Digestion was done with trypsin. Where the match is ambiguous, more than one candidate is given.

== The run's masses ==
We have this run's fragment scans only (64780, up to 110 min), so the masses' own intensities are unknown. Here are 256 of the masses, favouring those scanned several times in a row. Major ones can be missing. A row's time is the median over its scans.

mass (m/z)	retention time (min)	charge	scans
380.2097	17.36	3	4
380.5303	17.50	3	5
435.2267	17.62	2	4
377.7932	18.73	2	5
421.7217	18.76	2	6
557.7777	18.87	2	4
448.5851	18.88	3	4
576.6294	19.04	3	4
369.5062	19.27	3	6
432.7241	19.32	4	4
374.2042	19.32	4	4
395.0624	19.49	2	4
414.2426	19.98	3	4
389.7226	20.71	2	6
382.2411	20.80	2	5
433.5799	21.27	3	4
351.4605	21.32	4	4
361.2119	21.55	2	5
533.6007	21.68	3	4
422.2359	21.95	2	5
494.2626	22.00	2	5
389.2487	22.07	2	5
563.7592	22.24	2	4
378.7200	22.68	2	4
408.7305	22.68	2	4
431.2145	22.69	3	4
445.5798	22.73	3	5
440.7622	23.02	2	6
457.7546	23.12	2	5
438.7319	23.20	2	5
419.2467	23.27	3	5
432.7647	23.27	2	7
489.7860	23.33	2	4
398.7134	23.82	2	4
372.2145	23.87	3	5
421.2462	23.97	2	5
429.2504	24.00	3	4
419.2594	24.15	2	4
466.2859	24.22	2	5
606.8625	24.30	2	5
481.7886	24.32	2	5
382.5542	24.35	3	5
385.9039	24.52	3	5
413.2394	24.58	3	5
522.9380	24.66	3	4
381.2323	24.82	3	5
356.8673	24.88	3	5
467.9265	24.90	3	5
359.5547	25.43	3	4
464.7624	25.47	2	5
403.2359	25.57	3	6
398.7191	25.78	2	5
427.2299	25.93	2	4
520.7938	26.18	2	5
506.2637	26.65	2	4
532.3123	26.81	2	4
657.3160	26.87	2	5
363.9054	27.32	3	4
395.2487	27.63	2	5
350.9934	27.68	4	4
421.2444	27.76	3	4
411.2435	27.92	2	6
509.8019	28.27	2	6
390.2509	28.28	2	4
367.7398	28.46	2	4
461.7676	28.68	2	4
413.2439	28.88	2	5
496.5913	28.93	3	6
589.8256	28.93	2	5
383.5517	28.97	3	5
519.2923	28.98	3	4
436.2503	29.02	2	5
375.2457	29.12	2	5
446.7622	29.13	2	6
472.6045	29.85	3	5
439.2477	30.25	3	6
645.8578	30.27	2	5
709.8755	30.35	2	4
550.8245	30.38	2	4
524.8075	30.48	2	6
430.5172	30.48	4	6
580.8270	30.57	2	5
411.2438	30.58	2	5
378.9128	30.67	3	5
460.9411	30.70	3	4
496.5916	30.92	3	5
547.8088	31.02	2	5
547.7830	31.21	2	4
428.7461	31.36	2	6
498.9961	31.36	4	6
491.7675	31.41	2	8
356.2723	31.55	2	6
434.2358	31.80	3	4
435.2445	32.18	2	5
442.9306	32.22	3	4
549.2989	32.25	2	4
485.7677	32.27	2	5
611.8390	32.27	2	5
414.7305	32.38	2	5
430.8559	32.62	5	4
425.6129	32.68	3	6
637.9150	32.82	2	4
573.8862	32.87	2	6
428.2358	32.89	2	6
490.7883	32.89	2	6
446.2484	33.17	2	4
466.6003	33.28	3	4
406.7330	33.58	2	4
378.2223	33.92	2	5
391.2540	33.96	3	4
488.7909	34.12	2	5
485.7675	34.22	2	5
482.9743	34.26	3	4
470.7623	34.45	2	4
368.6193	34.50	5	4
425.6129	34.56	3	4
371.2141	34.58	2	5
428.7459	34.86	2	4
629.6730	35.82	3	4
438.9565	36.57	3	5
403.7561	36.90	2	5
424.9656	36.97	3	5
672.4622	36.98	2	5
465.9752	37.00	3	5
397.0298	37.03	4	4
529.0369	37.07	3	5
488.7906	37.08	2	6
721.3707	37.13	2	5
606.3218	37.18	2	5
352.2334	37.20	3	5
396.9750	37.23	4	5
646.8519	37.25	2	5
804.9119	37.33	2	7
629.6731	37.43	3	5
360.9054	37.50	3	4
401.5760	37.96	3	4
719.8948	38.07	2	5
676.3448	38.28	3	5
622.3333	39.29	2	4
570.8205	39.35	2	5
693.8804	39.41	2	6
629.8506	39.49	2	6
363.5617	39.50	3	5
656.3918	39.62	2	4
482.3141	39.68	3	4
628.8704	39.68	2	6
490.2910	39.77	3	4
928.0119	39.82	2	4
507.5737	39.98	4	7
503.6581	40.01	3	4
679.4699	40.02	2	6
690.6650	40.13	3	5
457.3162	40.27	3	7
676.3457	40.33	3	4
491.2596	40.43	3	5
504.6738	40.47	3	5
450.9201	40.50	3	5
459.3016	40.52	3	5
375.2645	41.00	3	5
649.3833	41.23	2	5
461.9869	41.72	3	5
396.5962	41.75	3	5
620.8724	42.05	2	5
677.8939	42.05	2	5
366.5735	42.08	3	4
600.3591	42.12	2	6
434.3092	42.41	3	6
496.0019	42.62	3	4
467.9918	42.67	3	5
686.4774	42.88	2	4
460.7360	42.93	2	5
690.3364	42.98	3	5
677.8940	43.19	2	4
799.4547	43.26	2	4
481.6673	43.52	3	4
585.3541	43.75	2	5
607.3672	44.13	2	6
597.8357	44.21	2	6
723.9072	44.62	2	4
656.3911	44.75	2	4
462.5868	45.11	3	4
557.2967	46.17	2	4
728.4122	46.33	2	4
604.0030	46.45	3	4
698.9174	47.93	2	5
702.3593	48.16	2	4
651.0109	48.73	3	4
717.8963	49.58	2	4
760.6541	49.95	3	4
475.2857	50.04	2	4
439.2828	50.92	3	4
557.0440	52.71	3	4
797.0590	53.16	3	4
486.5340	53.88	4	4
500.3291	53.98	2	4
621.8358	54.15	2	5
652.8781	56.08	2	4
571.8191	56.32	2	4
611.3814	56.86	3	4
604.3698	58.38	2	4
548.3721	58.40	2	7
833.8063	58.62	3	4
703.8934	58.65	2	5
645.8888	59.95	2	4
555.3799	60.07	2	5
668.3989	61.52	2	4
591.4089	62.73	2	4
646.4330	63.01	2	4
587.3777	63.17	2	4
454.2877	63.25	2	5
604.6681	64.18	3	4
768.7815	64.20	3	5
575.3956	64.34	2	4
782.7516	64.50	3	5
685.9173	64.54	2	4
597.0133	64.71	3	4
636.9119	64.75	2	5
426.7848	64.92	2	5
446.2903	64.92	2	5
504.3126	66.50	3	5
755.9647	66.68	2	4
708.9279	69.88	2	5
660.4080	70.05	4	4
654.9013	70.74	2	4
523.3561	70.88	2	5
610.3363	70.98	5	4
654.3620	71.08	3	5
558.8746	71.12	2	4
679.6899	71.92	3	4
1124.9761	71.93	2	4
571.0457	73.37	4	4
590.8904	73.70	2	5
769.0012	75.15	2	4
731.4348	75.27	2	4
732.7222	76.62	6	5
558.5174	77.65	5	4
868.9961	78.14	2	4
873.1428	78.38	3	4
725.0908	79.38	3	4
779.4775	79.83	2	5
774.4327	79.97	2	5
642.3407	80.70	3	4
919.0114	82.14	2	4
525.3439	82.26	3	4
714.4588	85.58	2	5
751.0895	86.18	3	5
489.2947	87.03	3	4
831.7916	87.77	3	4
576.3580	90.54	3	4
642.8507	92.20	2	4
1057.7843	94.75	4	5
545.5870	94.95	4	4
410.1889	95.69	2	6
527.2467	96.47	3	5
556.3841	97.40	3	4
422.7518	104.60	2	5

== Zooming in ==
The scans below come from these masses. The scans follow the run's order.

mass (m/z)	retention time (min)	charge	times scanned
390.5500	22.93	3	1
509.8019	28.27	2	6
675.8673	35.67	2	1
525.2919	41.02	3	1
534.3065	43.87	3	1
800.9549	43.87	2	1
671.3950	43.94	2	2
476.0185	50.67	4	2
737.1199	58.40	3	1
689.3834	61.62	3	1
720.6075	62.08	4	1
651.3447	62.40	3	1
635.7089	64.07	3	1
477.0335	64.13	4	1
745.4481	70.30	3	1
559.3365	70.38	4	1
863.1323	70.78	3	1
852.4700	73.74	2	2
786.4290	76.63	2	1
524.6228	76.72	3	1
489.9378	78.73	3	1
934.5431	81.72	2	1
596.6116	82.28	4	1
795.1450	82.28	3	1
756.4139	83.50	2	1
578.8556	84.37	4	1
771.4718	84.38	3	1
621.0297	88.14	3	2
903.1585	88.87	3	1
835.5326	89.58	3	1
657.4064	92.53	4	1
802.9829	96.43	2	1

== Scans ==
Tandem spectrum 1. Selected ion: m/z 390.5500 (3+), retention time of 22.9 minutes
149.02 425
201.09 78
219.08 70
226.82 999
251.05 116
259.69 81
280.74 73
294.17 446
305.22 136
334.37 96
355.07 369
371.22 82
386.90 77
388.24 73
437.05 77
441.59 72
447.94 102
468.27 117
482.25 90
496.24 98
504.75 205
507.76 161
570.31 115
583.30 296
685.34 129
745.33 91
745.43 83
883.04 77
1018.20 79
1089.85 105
Best match: [TMTpro]-YDAQGRR
Confidence: 0.50
Close rivals: anything else [0.50]
Matched peaks:
y3: 388.24
y5 2+: 294.17
b1: 468.27
b2: 583.30
y3-NH3: 371.22
y5-NH3: 570.31
y6-NH3: 685.34
cleaved tag: 305.22

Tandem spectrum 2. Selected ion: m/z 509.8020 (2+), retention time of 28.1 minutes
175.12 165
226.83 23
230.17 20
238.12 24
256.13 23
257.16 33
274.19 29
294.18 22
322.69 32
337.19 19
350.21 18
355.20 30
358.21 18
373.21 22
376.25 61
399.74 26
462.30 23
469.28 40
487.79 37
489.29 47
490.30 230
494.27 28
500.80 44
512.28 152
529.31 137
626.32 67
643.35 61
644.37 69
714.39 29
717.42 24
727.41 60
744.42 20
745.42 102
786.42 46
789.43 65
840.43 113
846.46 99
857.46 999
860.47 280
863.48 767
Best match: [TMTpro]-ANPGTVR
Confidence: 0.99
Close rivals: n/a
Matched peaks:
y1: 175.12
y2: 274.19
y5: 529.31
y6: 643.35
b1: 376.25
b2: 490.30
b4: 644.37
b5: 745.42
y2-NH3: 257.16
y3-NH3: 358.21
y5-NH3: 512.28
y6-NH3: 626.32
b5-H2O: 727.41
a2: 462.30
a5: 717.42
parent-H2O 2+: 500.80
internal PGT-H2O: 238.12
internal PGT: 256.13
internal PGTV: 355.20

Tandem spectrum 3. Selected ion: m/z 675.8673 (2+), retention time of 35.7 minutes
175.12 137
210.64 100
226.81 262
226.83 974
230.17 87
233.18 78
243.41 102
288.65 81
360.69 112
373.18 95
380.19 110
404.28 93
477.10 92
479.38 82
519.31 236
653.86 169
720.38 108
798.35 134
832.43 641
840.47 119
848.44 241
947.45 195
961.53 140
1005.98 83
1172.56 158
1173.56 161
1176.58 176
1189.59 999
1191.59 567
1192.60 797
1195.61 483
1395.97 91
Best match: [TMTpro]-VDNSQITNR
Confidence: 0.99
Close rivals: n/a
Matched peaks:
y1: 175.12
y7: 832.43
y8: 947.45
b1: 404.28
b2: 519.31
b4: 720.38
b5: 848.44
b6: 961.53
y3-NH3: 373.18

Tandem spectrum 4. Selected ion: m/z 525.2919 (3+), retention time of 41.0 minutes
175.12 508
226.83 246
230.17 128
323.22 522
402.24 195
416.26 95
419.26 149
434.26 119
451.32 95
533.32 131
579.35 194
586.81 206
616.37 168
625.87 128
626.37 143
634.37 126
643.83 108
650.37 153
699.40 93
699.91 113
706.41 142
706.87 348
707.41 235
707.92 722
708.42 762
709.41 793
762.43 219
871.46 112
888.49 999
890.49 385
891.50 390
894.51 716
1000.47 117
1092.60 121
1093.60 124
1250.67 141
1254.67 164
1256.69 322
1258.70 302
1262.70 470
Best match: [TMTpro]-IRPEGEADNLR
Confidence: 0.90
Close rivals: n/a
Matched peaks:
y1: 175.12
y3: 402.24
y9: 1000.47
b8 2+: 586.81
b9 2+: 643.83

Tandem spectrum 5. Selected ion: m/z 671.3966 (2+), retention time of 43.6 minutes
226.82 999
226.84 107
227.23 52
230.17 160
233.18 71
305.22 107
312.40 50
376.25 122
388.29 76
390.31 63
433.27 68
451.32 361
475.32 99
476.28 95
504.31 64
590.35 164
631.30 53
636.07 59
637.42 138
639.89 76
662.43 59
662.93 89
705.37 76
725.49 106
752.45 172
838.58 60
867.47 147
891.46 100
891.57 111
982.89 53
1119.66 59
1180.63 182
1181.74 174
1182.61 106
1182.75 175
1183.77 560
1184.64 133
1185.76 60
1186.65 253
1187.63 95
Best match: [TMTpro]-AVN[Deamidated]DSVK[TMTpro]
Confidence: 0.99
Close rivals: n/a
Matched peaks:
y1: 451.32
y3: 637.42
y4: 752.45
y5: 867.47
b1: 376.25
b2: 475.32
b3: 590.35
b4: 705.37
cleaved tag: 305.22

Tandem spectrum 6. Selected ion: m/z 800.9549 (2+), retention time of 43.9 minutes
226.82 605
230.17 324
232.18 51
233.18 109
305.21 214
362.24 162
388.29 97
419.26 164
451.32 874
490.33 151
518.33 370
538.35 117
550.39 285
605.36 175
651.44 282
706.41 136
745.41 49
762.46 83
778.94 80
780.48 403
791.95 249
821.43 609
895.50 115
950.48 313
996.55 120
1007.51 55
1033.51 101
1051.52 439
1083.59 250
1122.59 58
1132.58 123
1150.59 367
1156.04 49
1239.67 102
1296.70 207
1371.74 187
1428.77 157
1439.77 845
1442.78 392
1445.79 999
Best match: [TMTpro]-GGVSTDETVK[TMTpro]
Confidence: 0.99
Close rivals: n/a
Matched peaks:
y1: 451.32
y2: 550.39
y3: 651.44
y4: 780.48
y5: 895.50
y6: 996.55
y7: 1083.59
y9: 1239.67
b1: 362.24
b2: 419.26
b3: 518.33
b4: 605.36
b5: 706.41
b6: 821.43
b7: 950.48
b8: 1051.52
b9: 1150.59
y4-H2O: 762.46
b8-H2O: 1033.51
b9-H2O: 1132.58
a3: 490.33
a9: 1122.59
parent-H2O 2+: 791.95
cleaved tag: 305.21

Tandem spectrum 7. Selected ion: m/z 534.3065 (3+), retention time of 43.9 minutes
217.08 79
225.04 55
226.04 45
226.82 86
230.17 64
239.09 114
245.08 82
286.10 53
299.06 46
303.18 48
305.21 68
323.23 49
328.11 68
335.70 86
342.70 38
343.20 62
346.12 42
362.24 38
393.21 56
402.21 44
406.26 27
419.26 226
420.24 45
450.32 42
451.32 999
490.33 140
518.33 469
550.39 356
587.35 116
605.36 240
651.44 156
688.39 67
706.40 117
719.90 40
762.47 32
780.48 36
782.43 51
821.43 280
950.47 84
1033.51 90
The same neutral mass as scan 6, in a different charge state and at about the same time. The peaks in common include scan 6's b4, b5, b6, b7, y1, y2, y3 and y4.
Best match: [TMTpro]-GGVSTDETVK[TMTpro]
Confidence: 0.99
Close rivals: n/a
Matched peaks:
y1: 451.32
y2: 550.39
y3: 651.44
y4: 780.48
b1: 362.24
b2: 419.26
b3: 518.33
b4: 605.36
b5: 706.40
b6: 821.43
b7: 950.47
y4-H2O: 762.47
b4-H2O: 587.35
b5-H2O: 688.39
b8-H2O: 1033.51
a3: 490.33
internal TD: 217.08
internal DE: 245.08
internal TDE-H2O: 328.11
internal TDE: 346.12
cleaved tag: 305.21

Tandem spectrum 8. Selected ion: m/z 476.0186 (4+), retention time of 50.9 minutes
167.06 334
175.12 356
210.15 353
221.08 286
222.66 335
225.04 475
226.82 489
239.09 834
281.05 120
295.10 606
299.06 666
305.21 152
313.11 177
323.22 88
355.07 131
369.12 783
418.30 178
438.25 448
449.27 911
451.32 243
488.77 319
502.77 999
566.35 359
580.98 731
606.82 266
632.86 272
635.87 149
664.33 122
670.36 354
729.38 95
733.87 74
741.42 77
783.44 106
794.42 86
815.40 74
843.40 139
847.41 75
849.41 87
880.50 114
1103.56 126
Best match: [TMTpro]-LRDGEEPLNELRR
Confidence: 0.99
Close rivals: n/a
Matched peaks:
y1: 175.12
y3 2+: 222.66
y7 2+: 449.27
y10 2+: 606.82
y11 2+: 664.33
b1: 418.30
b5 2+: 438.25
b6 2+: 502.77
b10 2+: 729.38
y5-NH3: 670.36
y6-NH3: 783.44
y7-NH3: 880.50
y12-NH3 2+: 733.87
cleaved tag: 305.21

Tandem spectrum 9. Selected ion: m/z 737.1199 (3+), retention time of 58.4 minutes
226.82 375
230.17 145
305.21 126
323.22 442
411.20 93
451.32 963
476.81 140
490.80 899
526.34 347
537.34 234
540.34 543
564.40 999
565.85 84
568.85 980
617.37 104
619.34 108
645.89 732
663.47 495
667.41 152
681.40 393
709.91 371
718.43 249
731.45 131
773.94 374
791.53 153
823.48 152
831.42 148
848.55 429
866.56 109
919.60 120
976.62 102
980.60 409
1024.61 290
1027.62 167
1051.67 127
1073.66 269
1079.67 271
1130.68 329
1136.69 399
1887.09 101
Best match: none found

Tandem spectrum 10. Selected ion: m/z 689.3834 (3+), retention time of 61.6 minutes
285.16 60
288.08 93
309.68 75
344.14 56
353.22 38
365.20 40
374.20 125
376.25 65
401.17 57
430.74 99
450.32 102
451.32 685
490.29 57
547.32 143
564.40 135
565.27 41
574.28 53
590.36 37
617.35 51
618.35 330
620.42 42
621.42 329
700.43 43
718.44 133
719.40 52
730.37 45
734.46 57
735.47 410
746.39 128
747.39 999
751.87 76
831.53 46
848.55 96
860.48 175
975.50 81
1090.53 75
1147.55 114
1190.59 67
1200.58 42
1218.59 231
Best match: [TMTpro]-ANGAEIDDGAINGIK[TMTpro]
Confidence: 0.99
Close rivals: n/a
Matched peaks:
y1: 451.32
y2: 564.40
y3: 621.42
y4: 735.47
y5: 848.55
b1: 376.25
b2: 490.29
b3: 547.32
b4: 618.35
b5: 747.39
b6: 860.48
b7: 975.50
b8: 1090.53
b9: 1147.55
b10: 1218.59
y4-NH3: 718.44
y5-NH3: 831.53
b5-NH3: 730.37
b10-H2O: 1200.58
a4: 590.36
a5: 719.40
a10: 1190.59
internal ING: 285.16
internal DDG: 288.08
internal IDD: 344.14
internal IDDG: 401.17

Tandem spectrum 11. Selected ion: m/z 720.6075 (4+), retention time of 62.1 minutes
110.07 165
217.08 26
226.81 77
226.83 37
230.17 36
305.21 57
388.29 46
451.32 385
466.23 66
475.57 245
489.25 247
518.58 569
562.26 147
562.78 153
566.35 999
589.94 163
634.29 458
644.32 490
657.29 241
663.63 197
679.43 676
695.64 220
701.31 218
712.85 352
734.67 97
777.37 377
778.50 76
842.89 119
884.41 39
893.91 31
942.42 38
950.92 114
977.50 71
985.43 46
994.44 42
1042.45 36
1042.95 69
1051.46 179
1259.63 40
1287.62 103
Best match: [TMTpro]-TREGNDFYHEMTDSNVIDK[TMTpro]
Confidence: 0.99
Close rivals: n/a
Matched peaks:
y1: 451.32
y2: 566.35
y3: 679.43
y4: 778.50
b6: 977.50
b6 2+: 489.25
b7 2+: 562.78
b8: 1287.62
b8 2+: 644.32
b9 2+: 712.85
b9 3+: 475.57
b10 2+: 777.37
b10 3+: 518.58
b11 2+: 842.89
b11 3+: 562.26
b13 2+: 950.92
b13 3+: 634.29
b14 2+: 994.44
b15 2+: 1051.46
b15 3+: 701.31
b12-H2O 2+: 884.41
b13-NH3 2+: 942.42
b14-H2O 2+: 985.43
b15-H2O 2+: 1042.45
b15-NH3 2+: 1042.95
a8: 1259.63
internal TD: 217.08
H immonium: 110.07
cleaved tag: 305.21

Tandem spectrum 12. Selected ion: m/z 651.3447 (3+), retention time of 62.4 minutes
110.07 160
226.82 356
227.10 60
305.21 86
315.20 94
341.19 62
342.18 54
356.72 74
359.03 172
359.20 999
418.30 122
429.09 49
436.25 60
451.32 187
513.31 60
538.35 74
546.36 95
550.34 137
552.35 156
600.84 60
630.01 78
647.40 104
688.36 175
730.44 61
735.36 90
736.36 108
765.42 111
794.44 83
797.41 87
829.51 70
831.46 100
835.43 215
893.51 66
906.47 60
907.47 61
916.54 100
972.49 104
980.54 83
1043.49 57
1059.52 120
Best match: [TMTpro]-LQTM[Oxidation]VSHFTIDPSR
Confidence: 0.99
Close rivals: n/a
Matched peaks:
y3: 359.20
y6: 688.36
y7: 835.43
y8: 972.49
y9: 1059.52
b1: 418.30
b2: 546.36
b3: 647.40
b4: 794.44
b5: 893.51
b6: 980.54
b11 2+: 797.41
y3-H2O: 341.19
y3-NH3: 342.18
b4-CH4SO: 730.44
b5-CH4SO: 829.51
b6-CH4SO: 916.54
parent-CH4SO 3+: 630.01
H immonium: 110.07
cleaved tag: 305.21

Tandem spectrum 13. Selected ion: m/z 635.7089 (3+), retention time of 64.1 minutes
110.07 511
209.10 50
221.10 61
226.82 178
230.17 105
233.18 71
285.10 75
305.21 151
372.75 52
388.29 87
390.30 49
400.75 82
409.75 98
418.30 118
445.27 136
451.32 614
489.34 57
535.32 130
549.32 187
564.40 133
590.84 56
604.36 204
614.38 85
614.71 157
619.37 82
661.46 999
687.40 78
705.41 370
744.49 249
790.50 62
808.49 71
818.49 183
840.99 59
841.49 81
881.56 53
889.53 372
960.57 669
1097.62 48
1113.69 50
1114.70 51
Best match: [TMTpro]-LADTIAAHM[Oxidation]PLK[TMTpro]
Confidence: 0.99
Close rivals: n/a
Matched peaks:
y1: 451.32
y2: 564.40
y3: 661.46
y4: 808.49
b1: 418.30
b2: 489.34
b3: 604.36
b4: 705.41
b5: 818.49
b6: 889.53
b7: 960.57
b8: 1097.62
b8 2+: 549.32
y4-CH4SO: 744.49
y5-CH4SO: 881.56
b4-H2O: 687.40
a1: 390.30
a5: 790.50
parent-CH4SO 3+: 614.38
internal AH: 209.10
internal HM[Oxidation]: 285.10
H immonium: 110.07
cleaved tag: 305.21
parent-CH4SO 3+ iso1: 614.71

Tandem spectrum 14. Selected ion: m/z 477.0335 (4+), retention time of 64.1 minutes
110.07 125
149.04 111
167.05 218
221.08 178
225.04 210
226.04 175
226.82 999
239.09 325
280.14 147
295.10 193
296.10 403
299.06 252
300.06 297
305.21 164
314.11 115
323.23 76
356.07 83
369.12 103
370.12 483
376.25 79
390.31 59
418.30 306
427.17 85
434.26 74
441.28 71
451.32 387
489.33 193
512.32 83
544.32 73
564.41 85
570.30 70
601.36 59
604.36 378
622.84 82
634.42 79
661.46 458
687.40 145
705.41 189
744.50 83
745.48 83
Same neutral mass as scan 13, in a different charge state and at about the same time. The peaks in common include that scan's b1, b2, b3, b4, y1, y2 and y3.
Best match: [TMTpro]-LADTIAAHM[Oxidation]PLK[TMTpro]
Confidence: 0.99
Close rivals: n/a
Matched peaks:
y1: 451.32
y2: 564.41
y3: 661.46
y7 2+: 544.32
b1: 418.30
b2: 489.33
b3: 604.36
b4: 705.41
b9 2+: 622.84
y4-CH4SO: 744.50
y7-CH4SO 2+: 512.32
b4-H2O: 687.40
a1: 390.31
internal AAH: 280.14
internal AAHM[Oxidation]: 427.17
H immonium: 110.07
cleaved tag: 305.21

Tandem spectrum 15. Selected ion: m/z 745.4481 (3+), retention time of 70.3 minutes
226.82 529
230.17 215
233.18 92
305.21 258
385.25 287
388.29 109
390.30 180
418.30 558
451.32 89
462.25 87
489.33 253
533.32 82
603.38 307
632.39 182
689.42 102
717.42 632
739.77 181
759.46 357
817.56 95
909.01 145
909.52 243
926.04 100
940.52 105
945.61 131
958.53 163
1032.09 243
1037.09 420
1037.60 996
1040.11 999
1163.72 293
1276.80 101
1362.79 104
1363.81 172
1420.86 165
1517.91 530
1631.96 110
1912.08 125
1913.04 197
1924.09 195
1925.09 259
Best match: [TMTpro]-LANNPGSIFAQK[TMTpro]PIR
Confidence: 0.99
Close rivals: n/a
Matched peaks:
y3: 385.25
y4: 817.56
y5: 945.61
y7: 1163.72
y8: 1276.80
y10: 1420.86
y11: 1517.91
y11 2+: 759.46
y12: 1631.96
y14 2+: 909.01
b1: 418.30
b2: 489.33
b3: 603.38
b4: 717.42
b7: 958.53
b7-H2O: 940.52
a1: 390.30
a4: 689.42
parent-NH3 3+: 739.77
cleaved tag: 305.21
y14 2+ iso1: 909.52

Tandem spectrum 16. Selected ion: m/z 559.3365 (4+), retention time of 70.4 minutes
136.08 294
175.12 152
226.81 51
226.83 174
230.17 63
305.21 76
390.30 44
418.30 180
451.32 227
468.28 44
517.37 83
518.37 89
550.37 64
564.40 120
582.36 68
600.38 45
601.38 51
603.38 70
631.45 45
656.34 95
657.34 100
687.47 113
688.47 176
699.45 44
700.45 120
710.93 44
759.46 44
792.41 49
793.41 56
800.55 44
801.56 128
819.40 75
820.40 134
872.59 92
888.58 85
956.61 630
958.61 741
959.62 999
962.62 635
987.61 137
The same neutral mass as scan 15, in a different charge state and at about the same time. The peaks in common include scan 15's b1, b3 and y11 2+.
Best match: [TMTpro]-LANNPGSIFAQK[TMTpro]PIR
Confidence: 0.90
Close rivals: n/a
Matched peaks:
y1: 175.12
y7 2+: 582.36
y10 2+: 710.93
y11 2+: 759.46
b1: 418.30
b3: 603.38
a1: 390.30
cleaved tag: 305.21
Likely interfering peptide: [TMTpro]-LVIGIAAR [z=2] - b2 517.37, y6 600.38, b4 687.47, y7 699.45, b5 800.55

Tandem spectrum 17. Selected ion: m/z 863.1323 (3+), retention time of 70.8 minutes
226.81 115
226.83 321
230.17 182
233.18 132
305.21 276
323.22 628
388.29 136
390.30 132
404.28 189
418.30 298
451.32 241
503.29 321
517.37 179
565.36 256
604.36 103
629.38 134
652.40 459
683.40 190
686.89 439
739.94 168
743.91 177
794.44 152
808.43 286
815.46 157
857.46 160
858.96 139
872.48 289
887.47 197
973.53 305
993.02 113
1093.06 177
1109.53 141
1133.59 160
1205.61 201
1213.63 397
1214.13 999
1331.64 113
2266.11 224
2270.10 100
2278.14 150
Best match: [TMTpro]-VAEAK[TMTpro]EEIYEAAGDQTVR
Confidence: 0.90
Close rivals: n/a
Matched peaks:
y4: 503.29
y10: 1109.53
b1: 404.28
b3: 604.36
b7 2+: 683.40
b8 2+: 739.94
parent-NH3 3+: 857.46
cleaved tag: 305.21

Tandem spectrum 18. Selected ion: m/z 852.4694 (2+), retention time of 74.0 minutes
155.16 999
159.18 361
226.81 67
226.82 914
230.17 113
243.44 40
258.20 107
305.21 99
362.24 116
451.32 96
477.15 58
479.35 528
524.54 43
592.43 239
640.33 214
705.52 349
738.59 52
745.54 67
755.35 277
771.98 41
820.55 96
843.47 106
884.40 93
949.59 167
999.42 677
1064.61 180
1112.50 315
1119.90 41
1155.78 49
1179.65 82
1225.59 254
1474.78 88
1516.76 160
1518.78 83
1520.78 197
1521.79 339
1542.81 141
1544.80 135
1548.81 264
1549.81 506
Best match: [TMTpro]-GMM[Oxidation]DAIASGVK[TMTpro]
Confidence: 0.50
Close rivals: [TMTpro]-GM[Oxidation]MDAIASGVK[TMTpro] [0.40]
The peaks do not settle the modification site.
Matched peaks, taking the likeliest candidate:
y1: 451.32
y7: 949.59
y8: 1064.61
b1: 362.24
b4: 755.35
parent-H2O 2+: 843.47
cleaved tag: 305.21

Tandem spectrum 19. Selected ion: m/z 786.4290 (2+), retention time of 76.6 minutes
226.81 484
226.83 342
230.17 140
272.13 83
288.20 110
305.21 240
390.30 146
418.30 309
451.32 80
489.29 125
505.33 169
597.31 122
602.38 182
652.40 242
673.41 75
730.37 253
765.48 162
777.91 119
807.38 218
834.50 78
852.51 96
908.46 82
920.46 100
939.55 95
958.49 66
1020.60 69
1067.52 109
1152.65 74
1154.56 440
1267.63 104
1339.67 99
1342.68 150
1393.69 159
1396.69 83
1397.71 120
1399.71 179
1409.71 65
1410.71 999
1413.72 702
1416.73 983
Best match: [TMTpro]-LSFISSVNMNR
Confidence: 0.99
Close rivals: n/a
Matched peaks:
y7: 807.38
y8: 920.46
y9: 1067.52
y10: 1154.56
b1: 418.30
b2: 505.33
b3: 652.40
b4: 765.48
b5: 852.51
b6: 939.55
b8: 1152.65
y2-NH3: 272.13
b5-H2O: 834.50
b7-H2O: 1020.60
a1: 390.30
parent-NH3 2+: 777.91
cleaved tag: 305.21

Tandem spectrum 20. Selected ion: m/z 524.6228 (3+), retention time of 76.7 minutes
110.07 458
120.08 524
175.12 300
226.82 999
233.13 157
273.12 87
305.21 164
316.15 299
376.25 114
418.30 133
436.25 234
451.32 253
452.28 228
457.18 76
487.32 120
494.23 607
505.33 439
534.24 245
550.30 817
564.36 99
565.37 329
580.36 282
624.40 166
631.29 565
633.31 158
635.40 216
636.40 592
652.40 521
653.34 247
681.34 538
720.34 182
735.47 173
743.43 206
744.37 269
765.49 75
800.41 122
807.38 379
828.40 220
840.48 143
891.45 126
The same neutral mass as scan 19, in a different charge state and at about the same time. Recurring here: scan 19's b1, b2, b3 and y7.
Best match: [TMTpro]-LSFISSVNMNR
Confidence: 0.99
Close rivals: n/a
Matched peaks:
y1: 175.12
y4: 534.24
y5: 633.31
y6: 720.34
y7: 807.38
b1: 418.30
b2: 505.33
b3: 652.40
b2-H2O: 487.32
a3: 624.40
F immonium: 120.08
cleaved tag: 305.21
Likely interfering peptide: [TMTpro]-MNMFLHGFDR [z=3] - y4 494.23, b2 550.30, y5 631.29, b3 681.34, y6 744.37, b4 828.40, y7 891.45

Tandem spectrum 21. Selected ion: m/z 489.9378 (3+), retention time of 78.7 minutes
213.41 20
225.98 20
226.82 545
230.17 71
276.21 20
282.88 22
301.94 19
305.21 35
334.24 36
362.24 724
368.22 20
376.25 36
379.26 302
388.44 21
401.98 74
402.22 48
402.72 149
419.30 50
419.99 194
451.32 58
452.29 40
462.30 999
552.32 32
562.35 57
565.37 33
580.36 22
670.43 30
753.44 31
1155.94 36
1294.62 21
Best match: no reliable match

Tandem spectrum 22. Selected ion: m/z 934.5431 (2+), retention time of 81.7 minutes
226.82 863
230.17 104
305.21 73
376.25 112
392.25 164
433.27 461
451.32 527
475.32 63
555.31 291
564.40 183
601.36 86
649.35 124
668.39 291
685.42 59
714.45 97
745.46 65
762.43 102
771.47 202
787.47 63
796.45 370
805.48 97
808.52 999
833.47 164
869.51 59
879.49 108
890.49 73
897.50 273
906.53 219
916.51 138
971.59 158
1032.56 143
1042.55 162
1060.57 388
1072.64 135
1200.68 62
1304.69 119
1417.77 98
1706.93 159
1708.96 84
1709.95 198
Best match: [TMTpro]-SYLQTYPFIK[TMTpro]
Confidence: 0.99
Close rivals: n/a
Matched peaks:
y1: 451.32
y2: 564.40
y4: 808.52
y5: 971.59
y6: 1072.64
b1: 392.25
b2: 555.31
b3: 668.39
b4: 796.45
b5: 897.50
b6: 1060.57
b8: 1304.69
b9: 1417.77
b5-H2O: 879.49
b6-H2O: 1042.55
a5: 869.51
a6: 1032.56
cleaved tag: 305.21

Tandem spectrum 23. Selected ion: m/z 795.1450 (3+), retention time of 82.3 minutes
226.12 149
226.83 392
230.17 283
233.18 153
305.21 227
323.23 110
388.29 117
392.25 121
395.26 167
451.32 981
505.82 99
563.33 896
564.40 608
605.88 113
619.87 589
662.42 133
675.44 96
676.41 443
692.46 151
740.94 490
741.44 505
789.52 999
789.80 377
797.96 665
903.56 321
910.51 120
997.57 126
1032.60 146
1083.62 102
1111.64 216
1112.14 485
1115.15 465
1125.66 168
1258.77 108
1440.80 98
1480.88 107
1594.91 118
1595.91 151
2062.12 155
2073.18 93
Best match: [TMTpro]-SWK[TMTpro]DLLENPQLK[TMTpro]
Confidence: 0.99
Close rivals: n/a
Matched peaks:
y1: 451.32
y2: 564.40
y3: 692.46
y4: 789.52
y4 2+: 395.26
y5: 903.56
y6: 1032.60
y8: 1258.77
b1: 392.25
b3 2+: 505.82
b4: 1125.66
b4 2+: 563.33
b5 2+: 619.87
b6 2+: 676.41
b7: 1480.88
b7 2+: 740.94
b8: 1594.91
b8 2+: 797.96
b10 2+: 910.51
y3-NH3: 675.44
internal PQ: 226.12
cleaved tag: 305.21
b7 2+ iso1: 741.44
b8 iso1: 1595.91

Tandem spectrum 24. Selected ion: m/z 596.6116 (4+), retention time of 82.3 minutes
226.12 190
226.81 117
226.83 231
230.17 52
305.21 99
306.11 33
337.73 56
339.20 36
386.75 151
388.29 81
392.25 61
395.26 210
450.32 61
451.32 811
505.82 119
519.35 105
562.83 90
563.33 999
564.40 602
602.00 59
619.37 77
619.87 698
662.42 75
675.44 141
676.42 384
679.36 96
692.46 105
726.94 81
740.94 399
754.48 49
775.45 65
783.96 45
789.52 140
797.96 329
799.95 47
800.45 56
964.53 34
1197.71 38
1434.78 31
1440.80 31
The same neutral mass as scan 23, in a different charge state and at about the same time. Shared peaks include that scan's b6 2+, b7 2+, b8 2+, y1, y2, y3, y4 and y4 2+.
Best match: [TMTpro]-SWK[TMTpro]DLLENPQLK[TMTpro]
Confidence: 0.99
Close rivals: n/a
Matched peaks:
y1: 451.32
y2: 564.40
y3: 692.46
y4: 789.52
y4 2+: 395.26
b1: 392.25
b3 2+: 505.82
b4 2+: 563.33
b5 2+: 619.87
b6 2+: 676.42
b7 2+: 740.94
b8 2+: 797.96
y3-NH3: 675.44
y4-NH3 2+: 386.75
internal PQ: 226.12
internal PQL: 339.20
cleaved tag: 305.21

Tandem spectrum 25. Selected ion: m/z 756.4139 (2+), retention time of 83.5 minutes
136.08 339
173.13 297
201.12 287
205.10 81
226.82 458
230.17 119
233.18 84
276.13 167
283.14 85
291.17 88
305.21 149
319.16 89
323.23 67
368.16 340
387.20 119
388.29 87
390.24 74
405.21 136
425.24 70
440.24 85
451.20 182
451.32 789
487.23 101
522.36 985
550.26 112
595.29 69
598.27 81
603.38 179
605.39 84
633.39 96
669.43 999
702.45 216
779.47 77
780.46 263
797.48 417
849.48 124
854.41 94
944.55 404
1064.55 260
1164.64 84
Best match: TVFGYFQFAK[TMTpro]
Confidence: 0.99
Close rivals: n/a
Matched peaks:
y1: 451.32
y2: 522.36
y3: 669.43
y4: 797.48
y5: 944.55
y7: 1164.64
b2: 201.12
b4: 405.21
y4-H2O: 779.47
y4-NH3: 780.46
b4-H2O: 387.20
b5-H2O: 550.26
a2: 173.13
internal FG: 205.10
internal FQ: 276.13
internal FGY: 368.16
Y immonium: 136.08
cleaved tag: 305.21

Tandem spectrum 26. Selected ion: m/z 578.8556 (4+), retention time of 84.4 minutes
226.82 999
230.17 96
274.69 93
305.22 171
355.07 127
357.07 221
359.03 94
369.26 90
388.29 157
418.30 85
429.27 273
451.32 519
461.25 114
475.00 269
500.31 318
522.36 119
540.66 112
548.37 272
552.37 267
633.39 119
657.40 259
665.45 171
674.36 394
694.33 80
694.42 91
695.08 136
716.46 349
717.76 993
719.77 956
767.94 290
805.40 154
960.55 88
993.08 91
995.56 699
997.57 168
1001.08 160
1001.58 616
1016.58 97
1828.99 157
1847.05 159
Best match: [TMTpro]-K[TMTpro]FDILTEGIITK[TMTpro] with a sodium ion in place of a proton (+21.982 Da) (unlocalised)
Confidence: 0.90
Close rivals: n/a
Matched peaks:
y1: 451.32
y2: 552.37
y3: 665.45
y9 2+: 657.40
b1 2+: 369.26
b3 2+: 500.31
b8 2+: 767.94
cleaved tag: 305.22

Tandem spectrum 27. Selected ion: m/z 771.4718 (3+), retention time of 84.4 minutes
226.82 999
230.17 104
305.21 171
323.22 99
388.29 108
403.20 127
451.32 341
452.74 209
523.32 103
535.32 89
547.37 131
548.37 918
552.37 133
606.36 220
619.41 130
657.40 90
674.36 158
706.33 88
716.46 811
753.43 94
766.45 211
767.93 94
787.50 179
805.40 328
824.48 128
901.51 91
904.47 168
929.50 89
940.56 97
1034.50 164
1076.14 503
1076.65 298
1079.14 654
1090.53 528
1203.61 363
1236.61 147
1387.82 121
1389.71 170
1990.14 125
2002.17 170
Best match: [TMTpro]-K[TMTpro]FDILTEGIITK[TMTpro] with a sodium ion in place of a proton (+21.982 Da); the site is not settled
Confidence: 0.40
Close rivals: anything else [0.60]
Matched peaks:
y1: 451.32
y2: 552.37
y9 2+: 657.40
b8 2+: 767.93
b9 2+: 824.48
y7-H2O 2+: 535.32
cleaved tag: 305.21

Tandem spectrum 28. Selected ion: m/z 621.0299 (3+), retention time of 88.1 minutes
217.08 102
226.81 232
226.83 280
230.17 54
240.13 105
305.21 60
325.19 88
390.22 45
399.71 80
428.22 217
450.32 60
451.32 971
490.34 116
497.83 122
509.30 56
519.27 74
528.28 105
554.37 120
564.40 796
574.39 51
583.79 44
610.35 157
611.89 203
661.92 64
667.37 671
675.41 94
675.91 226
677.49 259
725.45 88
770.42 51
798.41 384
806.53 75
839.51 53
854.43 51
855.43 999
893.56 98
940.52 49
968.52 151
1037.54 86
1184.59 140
Best match: [TMTpro]-GFTGMGLSELLK[TMTpro]
Confidence: 0.99
Close rivals: n/a
Matched peaks:
y1: 451.32
y2: 564.40
y3: 677.49
y4: 806.53
y5: 893.56
b2: 509.30
b3: 610.35
b4: 667.37
b5: 798.41
b6: 855.43
b7: 968.52
b9: 1184.59
b8-H2O: 1037.54
a5: 770.42
a7: 940.52
internal SE: 217.08
cleaved tag: 305.21

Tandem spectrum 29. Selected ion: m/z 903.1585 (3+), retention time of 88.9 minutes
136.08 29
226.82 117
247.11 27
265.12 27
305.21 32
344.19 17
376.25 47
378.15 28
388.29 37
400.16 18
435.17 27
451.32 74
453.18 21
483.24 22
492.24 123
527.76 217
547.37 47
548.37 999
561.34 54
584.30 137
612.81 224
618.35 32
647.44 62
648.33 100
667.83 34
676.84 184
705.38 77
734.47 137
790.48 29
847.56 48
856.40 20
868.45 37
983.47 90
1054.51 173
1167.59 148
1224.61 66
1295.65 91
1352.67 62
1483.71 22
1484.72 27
Best match: [TMTpro]-AGQGSYDALGAGMYTLLSVPK[TMTpro]
Confidence: 0.99
Close rivals: n/a
Matched peaks:
y1: 451.32
y2: 548.37
y3: 647.44
y4: 734.47
y5: 847.56
b1: 376.25
b4: 618.35
b5: 705.38
b6: 868.45
b7: 983.47
b8: 1054.51
b9: 1167.59
b10: 1224.61
b11: 1295.65
b12: 1352.67
b13: 1483.71
internal YT-H2O: 247.11
internal YT: 265.12
internal GMYT: 453.18
Y immonium: 136.08
cleaved tag: 305.21
b13 iso1: 1484.72

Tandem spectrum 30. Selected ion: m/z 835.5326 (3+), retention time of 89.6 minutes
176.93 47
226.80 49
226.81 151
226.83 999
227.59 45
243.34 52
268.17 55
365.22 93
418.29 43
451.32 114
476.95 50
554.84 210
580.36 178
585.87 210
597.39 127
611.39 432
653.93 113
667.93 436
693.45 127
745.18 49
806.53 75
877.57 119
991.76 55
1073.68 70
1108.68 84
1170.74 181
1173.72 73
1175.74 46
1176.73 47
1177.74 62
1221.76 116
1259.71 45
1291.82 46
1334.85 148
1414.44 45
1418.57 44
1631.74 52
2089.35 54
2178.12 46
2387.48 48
Best match: [TMTpro]-EIK[TMTpro]ELLPPVALLEK[TMTpro]
Confidence: 0.98
Close rivals: n/a
Matched peaks:
y1: 451.32
y2: 580.36
y3: 693.45
y4: 806.53
y5: 877.57
y8: 1170.74
y8 2+: 585.87
b4: 1108.68
b4 2+: 554.84
b5: 1221.76
b5 2+: 611.39
b6: 1334.85
b6 2+: 667.93
internal PVA: 268.17
internal PPVA: 365.22

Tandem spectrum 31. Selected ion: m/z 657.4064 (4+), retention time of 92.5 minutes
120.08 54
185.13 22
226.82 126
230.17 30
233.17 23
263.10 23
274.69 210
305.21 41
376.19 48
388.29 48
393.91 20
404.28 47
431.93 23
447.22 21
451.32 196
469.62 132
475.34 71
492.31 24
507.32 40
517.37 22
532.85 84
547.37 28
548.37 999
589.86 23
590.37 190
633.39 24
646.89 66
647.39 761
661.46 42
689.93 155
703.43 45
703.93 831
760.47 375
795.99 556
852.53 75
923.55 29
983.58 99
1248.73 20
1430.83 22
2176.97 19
Best match: [TMTpro]-VLK[TMTpro]DDNLLALFDIPK[TMTpro]
Confidence: 0.99
Close rivals: n/a
Matched peaks:
y1: 451.32
y2: 548.37
y2 2+: 274.69
y3: 661.46
y5: 923.55
b1: 404.28
b2: 517.37
b3 2+: 475.34
b4 2+: 532.85
b5 2+: 590.37
b6 2+: 647.39
b7 2+: 703.93
b8 2+: 760.47
b9 2+: 795.99
b10 2+: 852.53
b12 2+: 983.58
internal LA: 185.13
internal FD: 263.10
internal LFD: 376.19
internal ALFD: 447.22
F immonium: 120.08
cleaved tag: 305.21

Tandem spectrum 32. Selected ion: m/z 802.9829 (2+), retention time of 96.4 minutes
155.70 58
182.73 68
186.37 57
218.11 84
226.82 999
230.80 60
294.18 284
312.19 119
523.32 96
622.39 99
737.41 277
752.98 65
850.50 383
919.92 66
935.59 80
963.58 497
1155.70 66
Best match: [TMTpro]-FAVDLIPLTLAQ
Confidence: 0.99
Close rivals: n/a
Matched peaks:
y2: 218.11
b2: 523.32
b3: 622.39
b4: 737.41
b5: 850.50
b6: 963.58
b8-H2O: 1155.70
a6: 935.59
internal PLT-H2O: 294.18
internal PLT: 312.19

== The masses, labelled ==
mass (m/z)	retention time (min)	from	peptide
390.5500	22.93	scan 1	[TMTpro]-YDAQGRR (only a guess)
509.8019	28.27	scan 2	[TMTpro]-ANPGTVR
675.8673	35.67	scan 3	[TMTpro]-VDNSQITNR
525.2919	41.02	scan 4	[TMTpro]-IRPEGEADNLR
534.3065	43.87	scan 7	[TMTpro]-GGVSTDETVK[TMTpro]
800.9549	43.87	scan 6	[TMTpro]-GGVSTDETVK[TMTpro]
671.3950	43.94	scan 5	[TMTpro]-AVN[Deamidated]DSVK[TMTpro]
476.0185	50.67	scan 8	[TMTpro]-LRDGEEPLNELRR
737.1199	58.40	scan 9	not assigned
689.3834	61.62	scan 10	[TMTpro]-ANGAEIDDGAINGIK[TMTpro]
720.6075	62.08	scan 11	[TMTpro]-TREGNDFYHEMTDSNVIDK[TMTpro]
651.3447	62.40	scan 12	[TMTpro]-LQTM[Oxidation]VSHFTIDPSR
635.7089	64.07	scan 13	[TMTpro]-LADTIAAHM[Oxidation]PLK[TMTpro]
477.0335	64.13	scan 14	[TMTpro]-LADTIAAHM[Oxidation]PLK[TMTpro]
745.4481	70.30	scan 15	[TMTpro]-LANNPGSIFAQK[TMTpro]PIR
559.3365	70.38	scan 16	[TMTpro]-LANNPGSIFAQK[TMTpro]PIR
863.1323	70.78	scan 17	[TMTpro]-VAEAK[TMTpro]EEIYEAAGDQTVR
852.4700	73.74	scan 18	[TMTpro]-GMM[Oxidation]DAIASGVK[TMTpro] (site uncertain)
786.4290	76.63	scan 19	[TMTpro]-LSFISSVNMNR
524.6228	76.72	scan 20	[TMTpro]-LSFISSVNMNR
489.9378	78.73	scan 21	not assigned
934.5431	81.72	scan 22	[TMTpro]-SYLQTYPFIK[TMTpro]
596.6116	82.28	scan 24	[TMTpro]-SWK[TMTpro]DLLENPQLK[TMTpro]
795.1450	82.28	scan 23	[TMTpro]-SWK[TMTpro]DLLENPQLK[TMTpro]
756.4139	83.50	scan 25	TVFGYFQFAK[TMTpro]
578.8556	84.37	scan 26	[TMTpro]-K[TMTpro]FDILTEGIITK[TMTpro] with a sodium ion in place of a proton (+21.982 Da); the site is not settled
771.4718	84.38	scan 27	[TMTpro]-K[TMTpro]FDILTEGIITK[TMTpro] with a sodium ion in place of a proton (+21.982 Da) (unlocalised) (only a guess)
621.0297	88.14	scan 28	[TMTpro]-GFTGMGLSELLK[TMTpro]
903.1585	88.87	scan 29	[TMTpro]-AGQGSYDALGAGMYTLLSVPK[TMTpro]
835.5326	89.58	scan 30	[TMTpro]-EIK[TMTpro]ELLPPVALLEK[TMTpro]
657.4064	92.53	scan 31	[TMTpro]-VLK[TMTpro]DDNLLALFDIPK[TMTpro]
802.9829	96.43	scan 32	[TMTpro]-FAVDLIPLTLAQ